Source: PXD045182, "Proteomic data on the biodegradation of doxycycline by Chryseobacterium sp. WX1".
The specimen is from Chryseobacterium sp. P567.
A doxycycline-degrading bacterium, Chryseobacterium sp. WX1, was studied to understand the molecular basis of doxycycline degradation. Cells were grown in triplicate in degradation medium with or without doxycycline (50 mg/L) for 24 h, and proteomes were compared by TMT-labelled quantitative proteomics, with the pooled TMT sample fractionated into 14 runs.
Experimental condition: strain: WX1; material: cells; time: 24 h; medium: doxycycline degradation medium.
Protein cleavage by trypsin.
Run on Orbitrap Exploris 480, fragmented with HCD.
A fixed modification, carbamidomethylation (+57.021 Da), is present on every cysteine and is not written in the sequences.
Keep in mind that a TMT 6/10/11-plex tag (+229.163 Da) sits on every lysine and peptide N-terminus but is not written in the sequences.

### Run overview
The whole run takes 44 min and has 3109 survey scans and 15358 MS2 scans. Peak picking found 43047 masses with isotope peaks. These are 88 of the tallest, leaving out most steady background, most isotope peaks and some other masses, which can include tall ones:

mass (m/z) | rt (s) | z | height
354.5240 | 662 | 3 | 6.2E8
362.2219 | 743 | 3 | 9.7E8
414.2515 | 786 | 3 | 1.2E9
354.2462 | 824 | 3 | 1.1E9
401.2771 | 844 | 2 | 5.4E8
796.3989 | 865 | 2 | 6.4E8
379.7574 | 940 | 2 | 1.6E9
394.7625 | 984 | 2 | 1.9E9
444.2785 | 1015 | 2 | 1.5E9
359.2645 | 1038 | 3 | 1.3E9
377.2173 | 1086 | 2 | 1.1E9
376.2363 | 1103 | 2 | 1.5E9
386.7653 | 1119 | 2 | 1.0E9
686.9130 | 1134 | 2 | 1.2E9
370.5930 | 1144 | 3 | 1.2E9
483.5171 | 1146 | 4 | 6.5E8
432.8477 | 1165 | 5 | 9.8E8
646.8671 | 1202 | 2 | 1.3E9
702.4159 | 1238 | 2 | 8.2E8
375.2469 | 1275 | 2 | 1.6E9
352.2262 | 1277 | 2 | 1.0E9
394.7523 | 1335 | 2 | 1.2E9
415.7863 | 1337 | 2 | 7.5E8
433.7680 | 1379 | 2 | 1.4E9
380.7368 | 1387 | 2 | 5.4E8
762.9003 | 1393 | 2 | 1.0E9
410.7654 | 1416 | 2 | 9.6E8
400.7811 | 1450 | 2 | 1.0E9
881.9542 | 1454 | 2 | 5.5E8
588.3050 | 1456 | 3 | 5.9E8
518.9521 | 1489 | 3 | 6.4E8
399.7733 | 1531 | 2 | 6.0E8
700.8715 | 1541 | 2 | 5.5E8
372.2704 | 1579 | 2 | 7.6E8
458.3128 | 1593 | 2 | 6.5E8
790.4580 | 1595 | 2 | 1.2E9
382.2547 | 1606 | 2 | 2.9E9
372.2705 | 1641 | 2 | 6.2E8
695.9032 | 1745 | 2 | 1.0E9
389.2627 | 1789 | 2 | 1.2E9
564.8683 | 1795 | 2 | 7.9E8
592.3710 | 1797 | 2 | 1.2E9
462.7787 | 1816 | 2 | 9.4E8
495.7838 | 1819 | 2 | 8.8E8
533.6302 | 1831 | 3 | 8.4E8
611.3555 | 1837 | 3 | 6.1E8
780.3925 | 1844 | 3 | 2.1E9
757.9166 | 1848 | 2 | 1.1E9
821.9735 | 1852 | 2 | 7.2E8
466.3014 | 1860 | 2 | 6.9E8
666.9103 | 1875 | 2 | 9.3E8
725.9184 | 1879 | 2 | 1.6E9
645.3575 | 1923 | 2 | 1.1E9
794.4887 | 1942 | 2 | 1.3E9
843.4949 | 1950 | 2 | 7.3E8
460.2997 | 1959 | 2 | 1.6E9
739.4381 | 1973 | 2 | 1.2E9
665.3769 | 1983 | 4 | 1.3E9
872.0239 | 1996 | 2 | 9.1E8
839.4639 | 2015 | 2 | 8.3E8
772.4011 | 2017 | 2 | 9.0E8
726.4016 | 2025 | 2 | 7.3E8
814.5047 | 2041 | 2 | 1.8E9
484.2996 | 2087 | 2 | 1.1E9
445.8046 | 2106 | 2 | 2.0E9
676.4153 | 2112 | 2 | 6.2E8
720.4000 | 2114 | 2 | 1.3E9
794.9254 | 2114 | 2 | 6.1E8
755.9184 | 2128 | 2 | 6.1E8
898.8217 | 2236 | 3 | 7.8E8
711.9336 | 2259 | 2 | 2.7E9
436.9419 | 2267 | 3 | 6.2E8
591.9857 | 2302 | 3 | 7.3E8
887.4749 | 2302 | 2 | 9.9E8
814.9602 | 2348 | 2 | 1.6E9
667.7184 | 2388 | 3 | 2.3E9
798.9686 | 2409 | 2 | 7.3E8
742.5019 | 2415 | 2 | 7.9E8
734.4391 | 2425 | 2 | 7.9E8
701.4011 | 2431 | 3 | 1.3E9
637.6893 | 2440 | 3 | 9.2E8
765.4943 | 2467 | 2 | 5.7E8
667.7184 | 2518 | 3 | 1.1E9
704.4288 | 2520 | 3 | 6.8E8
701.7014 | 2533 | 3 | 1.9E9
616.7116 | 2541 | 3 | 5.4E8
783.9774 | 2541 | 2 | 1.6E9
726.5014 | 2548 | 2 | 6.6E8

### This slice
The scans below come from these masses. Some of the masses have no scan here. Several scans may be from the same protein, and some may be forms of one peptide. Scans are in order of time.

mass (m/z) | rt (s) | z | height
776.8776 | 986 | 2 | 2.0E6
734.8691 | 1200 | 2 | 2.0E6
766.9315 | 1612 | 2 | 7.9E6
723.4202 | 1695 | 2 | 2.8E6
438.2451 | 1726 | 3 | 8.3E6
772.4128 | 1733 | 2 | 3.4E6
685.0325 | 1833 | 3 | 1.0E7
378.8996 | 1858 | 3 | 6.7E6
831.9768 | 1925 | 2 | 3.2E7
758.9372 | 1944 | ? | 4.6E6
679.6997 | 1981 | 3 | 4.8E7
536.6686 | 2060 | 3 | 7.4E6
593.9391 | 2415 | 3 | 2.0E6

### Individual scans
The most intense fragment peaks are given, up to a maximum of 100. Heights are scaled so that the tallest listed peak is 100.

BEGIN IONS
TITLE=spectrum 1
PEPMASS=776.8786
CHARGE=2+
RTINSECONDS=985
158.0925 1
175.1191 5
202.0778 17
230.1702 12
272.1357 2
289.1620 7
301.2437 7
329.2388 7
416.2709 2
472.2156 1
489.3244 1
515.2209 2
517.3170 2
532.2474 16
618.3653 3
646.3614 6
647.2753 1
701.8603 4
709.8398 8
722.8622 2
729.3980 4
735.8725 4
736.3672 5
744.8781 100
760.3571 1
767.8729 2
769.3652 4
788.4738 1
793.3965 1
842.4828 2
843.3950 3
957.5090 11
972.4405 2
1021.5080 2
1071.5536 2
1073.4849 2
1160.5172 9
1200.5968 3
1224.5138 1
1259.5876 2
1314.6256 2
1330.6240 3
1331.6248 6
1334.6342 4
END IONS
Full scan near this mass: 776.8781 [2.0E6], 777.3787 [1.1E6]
Peak identities: 175.12 (y1 +R); 289.16 (y2 +N); 532.25 (y4 +NE); 647.28 (y5 +D); 760.36 (y6 +L); 1224.51 (y10); 329.24 (b1 +V); 416.27 (b2 +S); 517.32 (b3 +T); 646.36 (b4 +E); 793.40 (b5 +M(ox)); 1021.51 (b7 +LD); 158.09 (y1-NH3); 272.14 (y2-NH3); 515.22 (y4-NH3); 843.40 (y7-CH4SO); 972.44 (y8-CH4SO); 1073.48 (y9-CH4SO); 1160.52 (y10-CH4SO); 729.40 (b5-CH4SO); 842.48 (b6-CH4SO); 957.51 (b7-CH4SO); 1071.55 (b8-CH4SO); 1200.60 (b9-CH4SO); 301.24 (a1); 489.32 (a3); 618.37 (a4); 744.88 (prec-CH4SO^2); 767.87 (prec-H2O^2); 230.17 (whole tag)
Peptide: VSTEM(ox)LDNENR
Match confidence: 99%
From: YceI family protein (EU348_16195, A0A411DQM5, Chryseobacterium indologenes)

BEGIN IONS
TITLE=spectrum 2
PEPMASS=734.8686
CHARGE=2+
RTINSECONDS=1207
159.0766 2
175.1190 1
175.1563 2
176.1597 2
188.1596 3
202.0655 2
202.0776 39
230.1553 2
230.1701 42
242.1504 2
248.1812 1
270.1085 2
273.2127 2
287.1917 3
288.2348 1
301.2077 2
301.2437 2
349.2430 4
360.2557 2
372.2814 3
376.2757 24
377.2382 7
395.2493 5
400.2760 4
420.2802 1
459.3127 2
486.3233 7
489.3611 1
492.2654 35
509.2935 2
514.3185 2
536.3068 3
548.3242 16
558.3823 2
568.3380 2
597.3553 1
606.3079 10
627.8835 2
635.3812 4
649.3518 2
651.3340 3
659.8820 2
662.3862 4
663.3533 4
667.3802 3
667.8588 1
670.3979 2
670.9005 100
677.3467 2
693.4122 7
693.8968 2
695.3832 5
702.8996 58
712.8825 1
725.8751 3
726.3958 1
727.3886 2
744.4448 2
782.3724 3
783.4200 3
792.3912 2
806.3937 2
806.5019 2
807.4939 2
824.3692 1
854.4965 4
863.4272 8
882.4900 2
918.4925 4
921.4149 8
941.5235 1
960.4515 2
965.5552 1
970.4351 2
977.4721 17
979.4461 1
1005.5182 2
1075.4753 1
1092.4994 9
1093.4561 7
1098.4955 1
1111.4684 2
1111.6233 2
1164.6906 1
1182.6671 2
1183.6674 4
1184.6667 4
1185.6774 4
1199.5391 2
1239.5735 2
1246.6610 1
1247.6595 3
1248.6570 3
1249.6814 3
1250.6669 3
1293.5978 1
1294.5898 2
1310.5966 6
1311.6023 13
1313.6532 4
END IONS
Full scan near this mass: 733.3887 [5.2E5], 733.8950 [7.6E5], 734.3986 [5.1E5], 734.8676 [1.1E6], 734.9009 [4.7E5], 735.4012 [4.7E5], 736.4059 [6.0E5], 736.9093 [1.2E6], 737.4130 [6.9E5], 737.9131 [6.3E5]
Peak identities: 376.28 (y1 +K); 548.32 (y3 +GD); 663.35 (y4 +D); 792.39 (y5 +E); 863.43 (y6 +A); 977.47 (y7 +N); 1092.50 (y8 +N(deam)); 377.24 (b1 +F); 492.27 (b2 +N(deam)); 606.31 (b3 +N); 677.35 (b4 +A); 806.39 (b5 +E); 921.41 (b6 +D); 1093.46 (b8 +GD); 960.45 (y7-NH3); 1075.48 (y8-NH3); 349.24 (a1); 649.35 (a4); 230.17 (whole tag)
Peptide: FN(deam)NAEDGDK
Match confidence: 99%
From: Ribonuclease R (rnr, A0A411DS81, Chryseobacterium indologenes)

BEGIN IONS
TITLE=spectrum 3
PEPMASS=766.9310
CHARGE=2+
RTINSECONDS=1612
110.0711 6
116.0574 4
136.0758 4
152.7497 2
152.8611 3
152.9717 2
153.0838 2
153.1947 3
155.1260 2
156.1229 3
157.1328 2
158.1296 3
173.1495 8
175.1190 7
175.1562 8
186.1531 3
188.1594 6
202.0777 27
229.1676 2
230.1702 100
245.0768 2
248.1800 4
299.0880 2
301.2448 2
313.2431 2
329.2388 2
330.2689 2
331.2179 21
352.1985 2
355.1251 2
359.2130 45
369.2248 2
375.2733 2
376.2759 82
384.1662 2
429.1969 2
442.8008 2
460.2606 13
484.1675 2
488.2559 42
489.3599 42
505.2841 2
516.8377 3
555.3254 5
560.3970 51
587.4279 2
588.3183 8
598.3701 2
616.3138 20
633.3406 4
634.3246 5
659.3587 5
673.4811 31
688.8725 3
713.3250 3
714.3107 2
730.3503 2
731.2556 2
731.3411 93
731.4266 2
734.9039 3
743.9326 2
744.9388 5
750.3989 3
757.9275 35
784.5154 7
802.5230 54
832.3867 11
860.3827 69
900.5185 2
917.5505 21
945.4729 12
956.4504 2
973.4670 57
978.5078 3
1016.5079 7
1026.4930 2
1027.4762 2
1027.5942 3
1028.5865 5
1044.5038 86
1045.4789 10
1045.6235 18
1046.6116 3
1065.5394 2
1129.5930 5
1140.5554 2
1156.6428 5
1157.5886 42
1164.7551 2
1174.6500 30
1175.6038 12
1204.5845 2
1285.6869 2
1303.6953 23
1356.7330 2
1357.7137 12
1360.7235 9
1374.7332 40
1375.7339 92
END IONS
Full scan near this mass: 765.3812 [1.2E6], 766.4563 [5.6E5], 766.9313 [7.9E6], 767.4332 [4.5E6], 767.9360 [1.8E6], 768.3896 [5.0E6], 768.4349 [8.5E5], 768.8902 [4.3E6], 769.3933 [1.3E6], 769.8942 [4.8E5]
Peak identities: 376.28 (y1 +K); 489.36 (y2 +L); 560.40 (y3 +A); 673.48 (y4 +L); 802.52 (y5 +E); 917.55 (y6 +D); 1174.65 (y8 +EQ); 359.21 (b1 +E); 488.26 (b2 +E); 616.31 (b3 +Q); 731.34 (b4 +D); 860.38 (b5 +E); 973.47 (b6 +L); 1044.50 (b7 +A); 1157.59 (b8 +L); 784.52 (y5-H2O); 900.52 (y6-NH3); 1027.59 (y7-H2O); 1028.59 (y7-NH3); 1156.64 (y8-H2O); 713.33 (b4-H2O); 714.31 (b4-NH3); 1026.49 (b7-H2O); 1027.48 (b7-NH3); 1140.56 (b8-NH3); 331.22 (a1); 460.26 (a2); 588.32 (a3); 832.39 (a5); 945.47 (a6); 1016.51 (a7); 1129.59 (a8); 757.93 (prec-H2O^2); 245.08 (internal DE); 429.20 (internal DELA); 230.17 (whole tag)
Peptide: EEQDELALK
Match confidence: 99%
From: Acetyl-CoA acetyltransferase (AOB46_08315, A0A0N0ZV48, Chryseobacterium indologenes)

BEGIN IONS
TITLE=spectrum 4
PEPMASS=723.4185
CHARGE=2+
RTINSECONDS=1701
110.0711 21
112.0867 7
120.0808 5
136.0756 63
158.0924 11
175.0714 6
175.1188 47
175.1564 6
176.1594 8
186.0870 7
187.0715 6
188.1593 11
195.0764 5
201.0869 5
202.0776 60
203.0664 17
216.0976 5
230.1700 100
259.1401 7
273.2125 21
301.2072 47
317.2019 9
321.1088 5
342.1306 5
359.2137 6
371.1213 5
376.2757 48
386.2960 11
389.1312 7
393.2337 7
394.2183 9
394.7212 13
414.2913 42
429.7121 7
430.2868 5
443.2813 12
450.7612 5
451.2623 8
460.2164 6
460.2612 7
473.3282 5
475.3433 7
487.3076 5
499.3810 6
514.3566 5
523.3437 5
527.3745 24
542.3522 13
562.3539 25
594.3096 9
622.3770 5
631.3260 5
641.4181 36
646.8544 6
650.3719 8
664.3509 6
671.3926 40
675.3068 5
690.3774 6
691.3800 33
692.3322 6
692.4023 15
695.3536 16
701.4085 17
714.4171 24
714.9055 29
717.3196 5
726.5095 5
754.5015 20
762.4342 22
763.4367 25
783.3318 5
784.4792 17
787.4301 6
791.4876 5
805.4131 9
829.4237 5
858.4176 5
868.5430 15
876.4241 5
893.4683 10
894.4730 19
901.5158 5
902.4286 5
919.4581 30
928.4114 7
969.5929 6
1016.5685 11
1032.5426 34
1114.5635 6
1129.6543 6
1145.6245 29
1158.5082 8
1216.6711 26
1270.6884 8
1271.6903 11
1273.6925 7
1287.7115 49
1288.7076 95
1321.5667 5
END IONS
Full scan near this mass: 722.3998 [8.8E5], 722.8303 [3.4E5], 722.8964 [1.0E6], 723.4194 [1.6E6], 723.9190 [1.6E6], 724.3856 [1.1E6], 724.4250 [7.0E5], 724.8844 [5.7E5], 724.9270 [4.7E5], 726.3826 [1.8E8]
Peak identities: 175.12 (y1 +R); 692.33 (y6); 805.41 (y7 +L); 919.46 (y8 +N); 1032.54 (y9 +I); 1145.62 (y10 +L); 301.21 (b1 +A); 414.29 (b2 +L); 527.37 (b3 +I); 641.42 (b4 +N); 754.50 (b5 +L); 868.54 (b6 +N); 969.59 (b7 +T); 158.09 (y1-NH3); 259.14 (y2-NH3); 460.22 (y4-NH3); 675.31 (y6-NH3); 902.43 (y8-NH3); 273.21 (a1); 386.30 (a2); 499.38 (a3); 726.51 (a5); 714.42 (prec-H2O^2); 714.91 (prec-NH3^2); 112.09 (imm. R-NH3); 230.17 (whole tag)
Peptide: ALINLNTNSTR
Match confidence: 99%
From: Type IX secretion system membrane protein PorP/SprF (EU348_14020, A0A411DPK8, Chryseobacterium indologenes)

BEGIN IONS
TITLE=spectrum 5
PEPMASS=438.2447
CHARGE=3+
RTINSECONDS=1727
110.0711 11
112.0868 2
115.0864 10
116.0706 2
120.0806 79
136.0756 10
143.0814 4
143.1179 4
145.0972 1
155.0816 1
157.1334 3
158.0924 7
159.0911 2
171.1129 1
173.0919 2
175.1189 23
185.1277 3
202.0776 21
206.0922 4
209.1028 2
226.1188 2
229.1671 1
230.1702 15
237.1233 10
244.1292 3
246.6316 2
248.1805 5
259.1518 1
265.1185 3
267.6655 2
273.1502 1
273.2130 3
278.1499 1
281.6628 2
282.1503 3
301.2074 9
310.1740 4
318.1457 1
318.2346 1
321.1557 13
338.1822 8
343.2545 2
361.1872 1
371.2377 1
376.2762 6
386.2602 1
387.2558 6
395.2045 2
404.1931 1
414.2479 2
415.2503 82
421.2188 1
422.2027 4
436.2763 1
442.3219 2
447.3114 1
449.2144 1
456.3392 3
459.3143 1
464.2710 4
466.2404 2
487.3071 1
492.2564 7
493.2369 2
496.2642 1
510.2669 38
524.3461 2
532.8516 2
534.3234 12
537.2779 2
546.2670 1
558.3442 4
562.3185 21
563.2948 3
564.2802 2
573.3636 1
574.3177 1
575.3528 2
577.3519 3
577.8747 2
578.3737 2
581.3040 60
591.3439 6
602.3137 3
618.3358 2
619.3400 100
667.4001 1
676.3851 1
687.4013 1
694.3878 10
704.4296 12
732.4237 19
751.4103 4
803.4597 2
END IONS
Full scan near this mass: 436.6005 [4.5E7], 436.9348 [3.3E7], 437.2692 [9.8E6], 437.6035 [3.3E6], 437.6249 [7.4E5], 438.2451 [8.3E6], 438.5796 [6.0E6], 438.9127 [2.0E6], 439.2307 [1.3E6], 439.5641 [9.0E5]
Peak identities: 175.12 (y1 +R); 338.18 (y2 +Y); 510.27 (y4 +AT); 581.30 (y5 +A); 694.39 (y6 +L); 751.41 (y7 +G); 301.21 (b1 +A); 415.25 (b2 +N); 562.32 (b3 +F); 619.34 (b4 +G); 732.42 (b5 +L); 803.46 (b6 +A); 158.09 (y1-NH3); 321.16 (y2-NH3); 421.22 (y3-H2O); 422.20 (y3-NH3); 492.26 (y4-H2O); 493.24 (y4-NH3); 246.63 (y4-H2O^2); 563.29 (y5-H2O); 564.28 (y5-NH3); 282.15 (y5-H2O^2); 602.31 (b4-NH3); 273.21 (a1); 387.26 (a2); 534.32 (a3); 591.34 (a4); 704.43 (a5); 115.09 (internal AA-CO); 143.08 (internal AA); 143.12 (internal GL-CO); 145.10 (internal AT-CO); 155.08 (internal AT-H2O); 157.13 (internal LA-CO); 171.11 (internal GL); 173.09 (internal AT); 185.13 (internal LA); 226.12 (internal AAT-H2O); 237.12 (internal TY-CO); 244.13 (internal AAT); 265.12 (internal TY); 112.09 (imm. R-NH3); 120.08 (imm. F); 136.08 (imm. Y); 230.17 (whole tag)
Peptide: ANFGLAATYR
Match confidence: 99%
From: Type IX secretion system membrane protein PorP/SprF (EU348_14020, A0A411DPK8, Chryseobacterium indologenes)

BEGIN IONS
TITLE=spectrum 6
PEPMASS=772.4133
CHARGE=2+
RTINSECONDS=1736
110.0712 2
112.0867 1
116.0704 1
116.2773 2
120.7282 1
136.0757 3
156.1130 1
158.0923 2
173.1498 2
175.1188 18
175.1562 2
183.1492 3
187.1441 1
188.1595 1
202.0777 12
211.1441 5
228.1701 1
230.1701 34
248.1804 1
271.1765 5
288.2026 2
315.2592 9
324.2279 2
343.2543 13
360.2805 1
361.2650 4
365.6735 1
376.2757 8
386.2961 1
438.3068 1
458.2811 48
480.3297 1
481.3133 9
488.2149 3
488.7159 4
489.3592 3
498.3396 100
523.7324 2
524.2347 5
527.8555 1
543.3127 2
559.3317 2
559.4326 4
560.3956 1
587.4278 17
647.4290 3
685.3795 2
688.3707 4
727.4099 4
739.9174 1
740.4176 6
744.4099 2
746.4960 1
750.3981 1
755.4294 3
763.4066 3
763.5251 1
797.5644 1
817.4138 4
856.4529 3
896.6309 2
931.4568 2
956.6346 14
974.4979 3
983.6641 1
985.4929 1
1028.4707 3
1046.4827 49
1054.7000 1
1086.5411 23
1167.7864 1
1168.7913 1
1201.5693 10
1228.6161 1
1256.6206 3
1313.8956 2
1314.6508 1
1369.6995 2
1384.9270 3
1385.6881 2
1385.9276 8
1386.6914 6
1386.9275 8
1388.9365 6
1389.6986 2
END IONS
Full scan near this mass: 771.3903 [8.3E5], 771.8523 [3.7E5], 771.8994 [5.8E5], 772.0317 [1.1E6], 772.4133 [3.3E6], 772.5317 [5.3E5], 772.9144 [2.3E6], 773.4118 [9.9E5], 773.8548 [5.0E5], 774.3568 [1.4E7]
Peak identities: 175.12 (y1 +R); 288.20 (y2 +L); 498.34 (y4 +PL); 727.41 (y7 +GGD); 856.45 (y8 +E); 985.49 (y9 +E); 1086.54 (y10 +T); 1201.57 (y11 +N(deam)); 343.25 (b1 +I); 458.28 (b2 +N(deam)); 559.33 (b3 +T); 688.37 (b4 +E); 817.41 (b5 +E); 931.46 (b7 +GG); 1046.48 (b8 +D); 1256.62 (b10 +PL); 1369.70 (b11 +L); 158.09 (y1-NH3); 271.18 (y2-NH3); 480.33 (y4-H2O); 481.31 (y4-NH3); 1028.47 (b8-H2O); 315.26 (a1); 763.41 (prec-H2O^2); 183.15 (internal PL-CO); 211.14 (internal PL); 324.23 (internal PLL); 112.09 (imm. R-NH3); 230.17 (whole tag)
Peptide: IN(deam)TEEGGDPLLR
Match confidence: 99%
From: Type IX secretion system membrane protein PorP/SprF (EU348_14020, A0A411DPK8, Chryseobacterium indologenes)

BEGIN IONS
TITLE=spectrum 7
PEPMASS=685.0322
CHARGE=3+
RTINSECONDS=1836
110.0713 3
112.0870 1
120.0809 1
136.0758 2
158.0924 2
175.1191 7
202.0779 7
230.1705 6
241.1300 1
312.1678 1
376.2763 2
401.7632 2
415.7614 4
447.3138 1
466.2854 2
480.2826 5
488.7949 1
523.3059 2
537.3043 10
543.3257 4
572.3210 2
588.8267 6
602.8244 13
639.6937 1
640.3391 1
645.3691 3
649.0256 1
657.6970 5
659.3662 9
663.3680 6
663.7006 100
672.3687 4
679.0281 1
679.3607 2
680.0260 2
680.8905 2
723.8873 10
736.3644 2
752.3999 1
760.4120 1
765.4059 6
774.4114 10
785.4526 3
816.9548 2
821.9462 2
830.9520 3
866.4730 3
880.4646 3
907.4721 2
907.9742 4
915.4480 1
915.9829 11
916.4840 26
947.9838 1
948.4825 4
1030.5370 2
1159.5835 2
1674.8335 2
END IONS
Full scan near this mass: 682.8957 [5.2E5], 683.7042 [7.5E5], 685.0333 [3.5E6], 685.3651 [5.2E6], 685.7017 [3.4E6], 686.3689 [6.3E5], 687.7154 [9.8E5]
Peak identities: 175.12 (y1 +R); 736.36 (y6); 415.76 (b4^2); 480.28 (b5^2 +E); 537.30 (b6^2 +N); 602.82 (b7^2 +M); 659.37 (b8^2 +I); 723.89 (b9^2 +E); 774.41 (b10^2 +T); 830.95 (b11^2 +L); 866.47 (b12^2 +A); 158.09 (y1-NH3); 543.33 (y5-CH4SO); 672.37 (y6-CH4SO); 785.45 (y7-CH4SO); 1030.54 (y9-CH4SO); 1159.58 (y10-CH4SO); 765.41 (b10-H2O^2); 821.95 (b11-H2O^2); 663.70 (prec-CH4SO^3); 679.03 (prec-H2O^3); 679.36 (prec-NH3^3); 112.09 (imm. R-NH3); 230.17 (whole tag)
Peptide: GKGEENMIETLAM(ox)R
Match confidence: 99%
From: Ribonuclease R (rnr, A0A411DS81, Chryseobacterium indologenes)

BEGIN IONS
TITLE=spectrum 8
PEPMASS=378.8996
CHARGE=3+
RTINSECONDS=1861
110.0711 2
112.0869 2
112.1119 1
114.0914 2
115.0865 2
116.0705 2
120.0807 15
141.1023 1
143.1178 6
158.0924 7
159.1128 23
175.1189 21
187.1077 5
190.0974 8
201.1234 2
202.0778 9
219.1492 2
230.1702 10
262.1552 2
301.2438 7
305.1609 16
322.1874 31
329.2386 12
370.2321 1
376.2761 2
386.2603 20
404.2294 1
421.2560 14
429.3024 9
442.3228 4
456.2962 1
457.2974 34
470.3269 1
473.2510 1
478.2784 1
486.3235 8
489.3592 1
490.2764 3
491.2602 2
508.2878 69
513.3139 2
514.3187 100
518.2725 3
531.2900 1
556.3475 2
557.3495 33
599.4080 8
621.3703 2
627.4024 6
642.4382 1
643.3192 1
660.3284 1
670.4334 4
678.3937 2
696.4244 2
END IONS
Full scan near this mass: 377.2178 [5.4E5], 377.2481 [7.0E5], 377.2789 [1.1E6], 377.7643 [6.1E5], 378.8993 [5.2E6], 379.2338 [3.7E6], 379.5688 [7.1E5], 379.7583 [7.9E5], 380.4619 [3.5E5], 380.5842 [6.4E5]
Peak identities: 175.12 (y1 +R); 322.19 (y2 +F); 421.26 (y3 +V); 508.29 (y4 +S); 621.37 (y5 +I); 678.39 (y6 +G); 329.24 (b1 +V); 386.26 (b2 +G); 457.30 (b3 +A); 514.32 (b4 +G); 627.40 (b5 +I); 158.09 (y1-NH3); 305.16 (y2-NH3); 404.23 (y3-NH3); 490.28 (y4-H2O); 491.26 (y4-NH3); 696.42 (b6-H2O); 301.24 (a1); 429.30 (a3); 486.32 (a4); 599.41 (a5); 159.11 (internal SV-CO); 187.11 (internal SV); 201.12 (internal IS); 112.09 (imm. R-NH3); 120.08 (imm. F); 230.17 (whole tag)
Peptide: VGAGISVFR
Match confidence: 80%
Lower-ranked matches: VGAGLSVFR (prob. 15%)
From: Type IX secretion system membrane protein PorP/SprF (EU348_14020, A0A411DPK8, Chryseobacterium indologenes)

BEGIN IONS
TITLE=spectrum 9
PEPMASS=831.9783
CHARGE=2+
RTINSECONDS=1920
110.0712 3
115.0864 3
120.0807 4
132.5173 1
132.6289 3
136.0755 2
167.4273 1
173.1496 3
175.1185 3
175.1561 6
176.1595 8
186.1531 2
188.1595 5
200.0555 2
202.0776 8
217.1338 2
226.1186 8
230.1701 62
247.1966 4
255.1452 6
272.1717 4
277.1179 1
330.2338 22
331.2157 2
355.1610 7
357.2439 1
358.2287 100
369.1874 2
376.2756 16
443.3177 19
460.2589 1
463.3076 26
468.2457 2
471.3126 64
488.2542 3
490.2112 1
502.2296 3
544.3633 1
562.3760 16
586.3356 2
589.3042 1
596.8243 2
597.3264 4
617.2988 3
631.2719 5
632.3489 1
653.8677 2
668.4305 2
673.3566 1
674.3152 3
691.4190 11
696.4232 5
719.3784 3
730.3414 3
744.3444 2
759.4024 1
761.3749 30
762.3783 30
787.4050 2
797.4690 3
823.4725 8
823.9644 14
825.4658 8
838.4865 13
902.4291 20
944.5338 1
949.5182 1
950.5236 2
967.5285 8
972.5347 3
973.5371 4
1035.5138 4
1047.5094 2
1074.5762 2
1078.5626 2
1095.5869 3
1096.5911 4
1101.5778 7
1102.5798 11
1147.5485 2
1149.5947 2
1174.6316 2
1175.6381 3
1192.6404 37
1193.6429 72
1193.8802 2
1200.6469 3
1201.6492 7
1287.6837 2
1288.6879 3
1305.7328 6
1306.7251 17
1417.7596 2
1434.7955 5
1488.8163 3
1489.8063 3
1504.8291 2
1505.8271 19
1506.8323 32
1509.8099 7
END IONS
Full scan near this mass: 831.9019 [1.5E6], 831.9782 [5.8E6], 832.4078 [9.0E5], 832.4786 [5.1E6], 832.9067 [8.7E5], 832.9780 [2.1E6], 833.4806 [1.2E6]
Peak identities: 376.28 (y1 +K); 463.31 (y2 +S); 562.38 (y3 +V); 691.42 (y4 +E); 838.49 (y5 +F); 967.53 (y6 +E); 1095.59 (y7 +Q); 1192.64 (y8 +P); 596.82 (y8^2); 1305.73 (y9 +L); 358.23 (b1 +Q); 471.31 (b2 +L); 696.42 (b4 +PQ); 825.47 (b5 +E); 972.53 (b6 +F); 1101.58 (b7 +E); 1200.65 (b8 +V); 1287.68 (b9 +S); 544.36 (y3-H2O); 949.52 (y6-H2O); 1078.56 (y7-NH3); 1174.63 (y8-H2O); 1288.69 (y9-NH3); 330.23 (a1); 443.32 (a2); 668.43 (a4); 797.47 (a5); 944.53 (a6); 226.12 (internal PQ); 277.12 (internal EF); 355.16 (internal PQE); 468.25 (internal LPQE); 502.23 (internal PQEF); 631.27 (internal PQEFE); 730.34 (internal PQEFEV); 120.08 (imm. F); 230.17 (whole tag); 950.52 (y6-H2O+i); 1096.59 (y7+i); 1175.64 (y8-H2O+i)
Peptide: QLPQEFEVSK
Match confidence: 99%
From: Nucleoid-associated protein (EG352_09935, A0AAD1DUQ1, Chryseobacterium indologenes)

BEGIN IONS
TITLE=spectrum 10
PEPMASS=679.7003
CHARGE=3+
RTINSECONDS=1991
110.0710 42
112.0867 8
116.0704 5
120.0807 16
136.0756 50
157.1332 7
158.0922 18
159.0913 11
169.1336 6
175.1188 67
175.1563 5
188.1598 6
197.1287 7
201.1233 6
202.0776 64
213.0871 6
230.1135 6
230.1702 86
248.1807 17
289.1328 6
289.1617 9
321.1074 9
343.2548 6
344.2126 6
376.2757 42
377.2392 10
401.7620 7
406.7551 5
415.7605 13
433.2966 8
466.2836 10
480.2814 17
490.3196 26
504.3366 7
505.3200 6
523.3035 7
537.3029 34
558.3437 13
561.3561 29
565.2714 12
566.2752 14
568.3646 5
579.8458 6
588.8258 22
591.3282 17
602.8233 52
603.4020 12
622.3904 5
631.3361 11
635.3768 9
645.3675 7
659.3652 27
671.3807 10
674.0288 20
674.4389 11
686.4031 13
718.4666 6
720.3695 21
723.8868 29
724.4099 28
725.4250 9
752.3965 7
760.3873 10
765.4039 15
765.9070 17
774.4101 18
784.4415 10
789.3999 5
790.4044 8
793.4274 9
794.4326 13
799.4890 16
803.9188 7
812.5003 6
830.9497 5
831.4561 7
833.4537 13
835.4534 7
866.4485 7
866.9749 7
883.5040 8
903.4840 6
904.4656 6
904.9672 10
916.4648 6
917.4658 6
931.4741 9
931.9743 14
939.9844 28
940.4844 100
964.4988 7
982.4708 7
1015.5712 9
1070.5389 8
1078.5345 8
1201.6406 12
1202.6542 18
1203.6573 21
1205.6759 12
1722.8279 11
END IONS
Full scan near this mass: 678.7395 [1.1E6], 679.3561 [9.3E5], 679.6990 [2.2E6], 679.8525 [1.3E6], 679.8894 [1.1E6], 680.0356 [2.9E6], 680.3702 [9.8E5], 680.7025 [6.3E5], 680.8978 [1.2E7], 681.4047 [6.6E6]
Compared with scan 7, the neutral mass is about 16.00 Da lighter. Shared peaks include that scan's b5^2, b6^2, b7^2, b8^2, b9^2, b10^2, b11^2 and y1. Moved by the same mass: that scan's y6 to 720.37.
Peak identities: 175.12 (y1 +R); 591.33 (y5); 720.37 (y6 +E); 833.45 (y7 +I); 964.50 (y8 +M); 1078.53 (y9 +N); 415.76 (b4^2); 480.28 (b5^2 +E); 537.30 (b6^2 +N); 602.82 (b7^2 +M); 659.37 (b8^2 +I); 723.89 (b9^2 +E); 774.41 (b10^2 +T); 830.95 (b11^2 +L); 158.09 (y1-NH3); 289.13 (y2-NH3); 812.50 (b4-H2O); 406.76 (b4-H2O^2); 765.40 (b10-H2O^2); 674.03 (prec-NH3^3); 112.09 (imm. R-NH3); 230.17 (whole tag); 765.91 (b10-H2O^2+i); 831.46 (b11^2+i)
Peptide: GKGEENMIETLAMR
Match confidence: 99%
From: Ribonuclease R (rnr, A0A411DS81, Chryseobacterium indologenes)

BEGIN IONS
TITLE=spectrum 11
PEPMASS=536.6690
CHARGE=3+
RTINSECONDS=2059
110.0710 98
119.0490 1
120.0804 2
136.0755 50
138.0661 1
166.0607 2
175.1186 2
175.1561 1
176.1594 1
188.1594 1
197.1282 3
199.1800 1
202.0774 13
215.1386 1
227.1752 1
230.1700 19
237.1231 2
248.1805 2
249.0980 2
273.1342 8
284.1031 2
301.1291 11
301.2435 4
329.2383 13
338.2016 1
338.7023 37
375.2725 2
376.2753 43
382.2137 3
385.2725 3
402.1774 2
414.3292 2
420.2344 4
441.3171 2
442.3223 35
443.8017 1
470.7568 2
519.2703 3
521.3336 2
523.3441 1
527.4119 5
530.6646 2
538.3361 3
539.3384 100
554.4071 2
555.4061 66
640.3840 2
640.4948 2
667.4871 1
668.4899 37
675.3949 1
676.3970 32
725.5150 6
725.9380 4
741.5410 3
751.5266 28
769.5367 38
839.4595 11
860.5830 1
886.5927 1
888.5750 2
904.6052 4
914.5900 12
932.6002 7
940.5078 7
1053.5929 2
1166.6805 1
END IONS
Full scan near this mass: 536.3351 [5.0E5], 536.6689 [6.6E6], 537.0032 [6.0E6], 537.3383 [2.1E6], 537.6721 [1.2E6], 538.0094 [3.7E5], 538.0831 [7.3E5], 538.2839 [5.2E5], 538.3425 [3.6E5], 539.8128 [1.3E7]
Peak identities: 376.28 (y1 +K); 539.34 (y2 +Y); 676.40 (y3 +H); 338.70 (y3^2); 839.46 (y4 +Y); 420.23 (y4^2); 940.51 (y5 +T); 470.76 (y5^2); 1053.59 (y6 +I); 1166.68 (y7 +I); 640.38 (y8^2 +L); 329.24 (b1 +V); 442.32 (b2 +L); 555.41 (b3 +I); 668.49 (b4 +I); 769.54 (b5 +T); 932.60 (b6 +Y); 751.53 (b5-H2O); 914.59 (b6-H2O); 301.24 (a1); 414.33 (a2); 527.41 (a3); 640.49 (a4); 741.54 (a5); 904.61 (a6); 530.66 (prec-H2O^3); 197.13 (internal IT-H2O); 199.18 (internal LI-CO); 215.14 (internal IT); 227.18 (internal LI); 273.13 (internal YH-CO); 301.13 (internal YH); 402.18 (internal TYH); 110.07 (imm. H); 136.08 (imm. Y); 230.17 (whole tag)
Peptide: VLIITYHYK
Match confidence: 99%
From: Ribonuclease R (rnr, A0A411DS81, Chryseobacterium indologenes)

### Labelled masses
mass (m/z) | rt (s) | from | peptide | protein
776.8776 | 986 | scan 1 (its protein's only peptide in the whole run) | VSTEM(ox)LDNENR | YceI family protein (A0A411DQM5) (rests on one peptide)
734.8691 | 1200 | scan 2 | FN(deam)NAEDGDK | rnr
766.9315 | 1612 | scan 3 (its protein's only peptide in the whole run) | EEQDELALK | Acetyl-CoA acetyltransferase (A0A0N0ZV48) (rests on one peptide)
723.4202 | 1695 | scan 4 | ALINLNTNSTR | Type IX secretion system membrane protein PorP/SprF (A0A411DPK8)
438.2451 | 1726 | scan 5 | ANFGLAATYR | Type IX secretion system membrane protein PorP/SprF (A0A411DPK8)
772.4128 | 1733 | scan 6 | IN(deam)TEEGGDPLLR | Type IX secretion system membrane protein PorP/SprF (A0A411DPK8)
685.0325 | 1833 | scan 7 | GKGEENMIETLAM(ox)R | rnr
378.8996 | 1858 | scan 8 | VGAGISVFR (I or L uncertain) | Type IX secretion system membrane protein PorP/SprF (A0A411DPK8)
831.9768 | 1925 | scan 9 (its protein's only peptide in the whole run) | QLPQEFEVSK | Nucleoid-associated protein (A0AAD1DUQ1) (rests on one peptide)
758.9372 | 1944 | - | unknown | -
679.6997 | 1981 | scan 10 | GKGEENMIETLAMR | rnr
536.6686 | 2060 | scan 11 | VLIITYHYK | rnr
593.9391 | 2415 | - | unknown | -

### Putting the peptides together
- Scans 2, 7, 10 and 11: 3 peptides of Ribonuclease R (rnr, A0A411DS81, Chryseobacterium indologenes). These scans cover residues 125-133, 185-193 and 531-544 of its 683 residues.
- Scans 4, 5, 6 and 8: 4 peptides of Type IX secretion system membrane protein PorP/SprF (EU348_14020, A0A411DPK8, Chryseobacterium indologenes). These scans cover residues 80-88, 137-148, 159-168 and 218-228 of its 316 residues.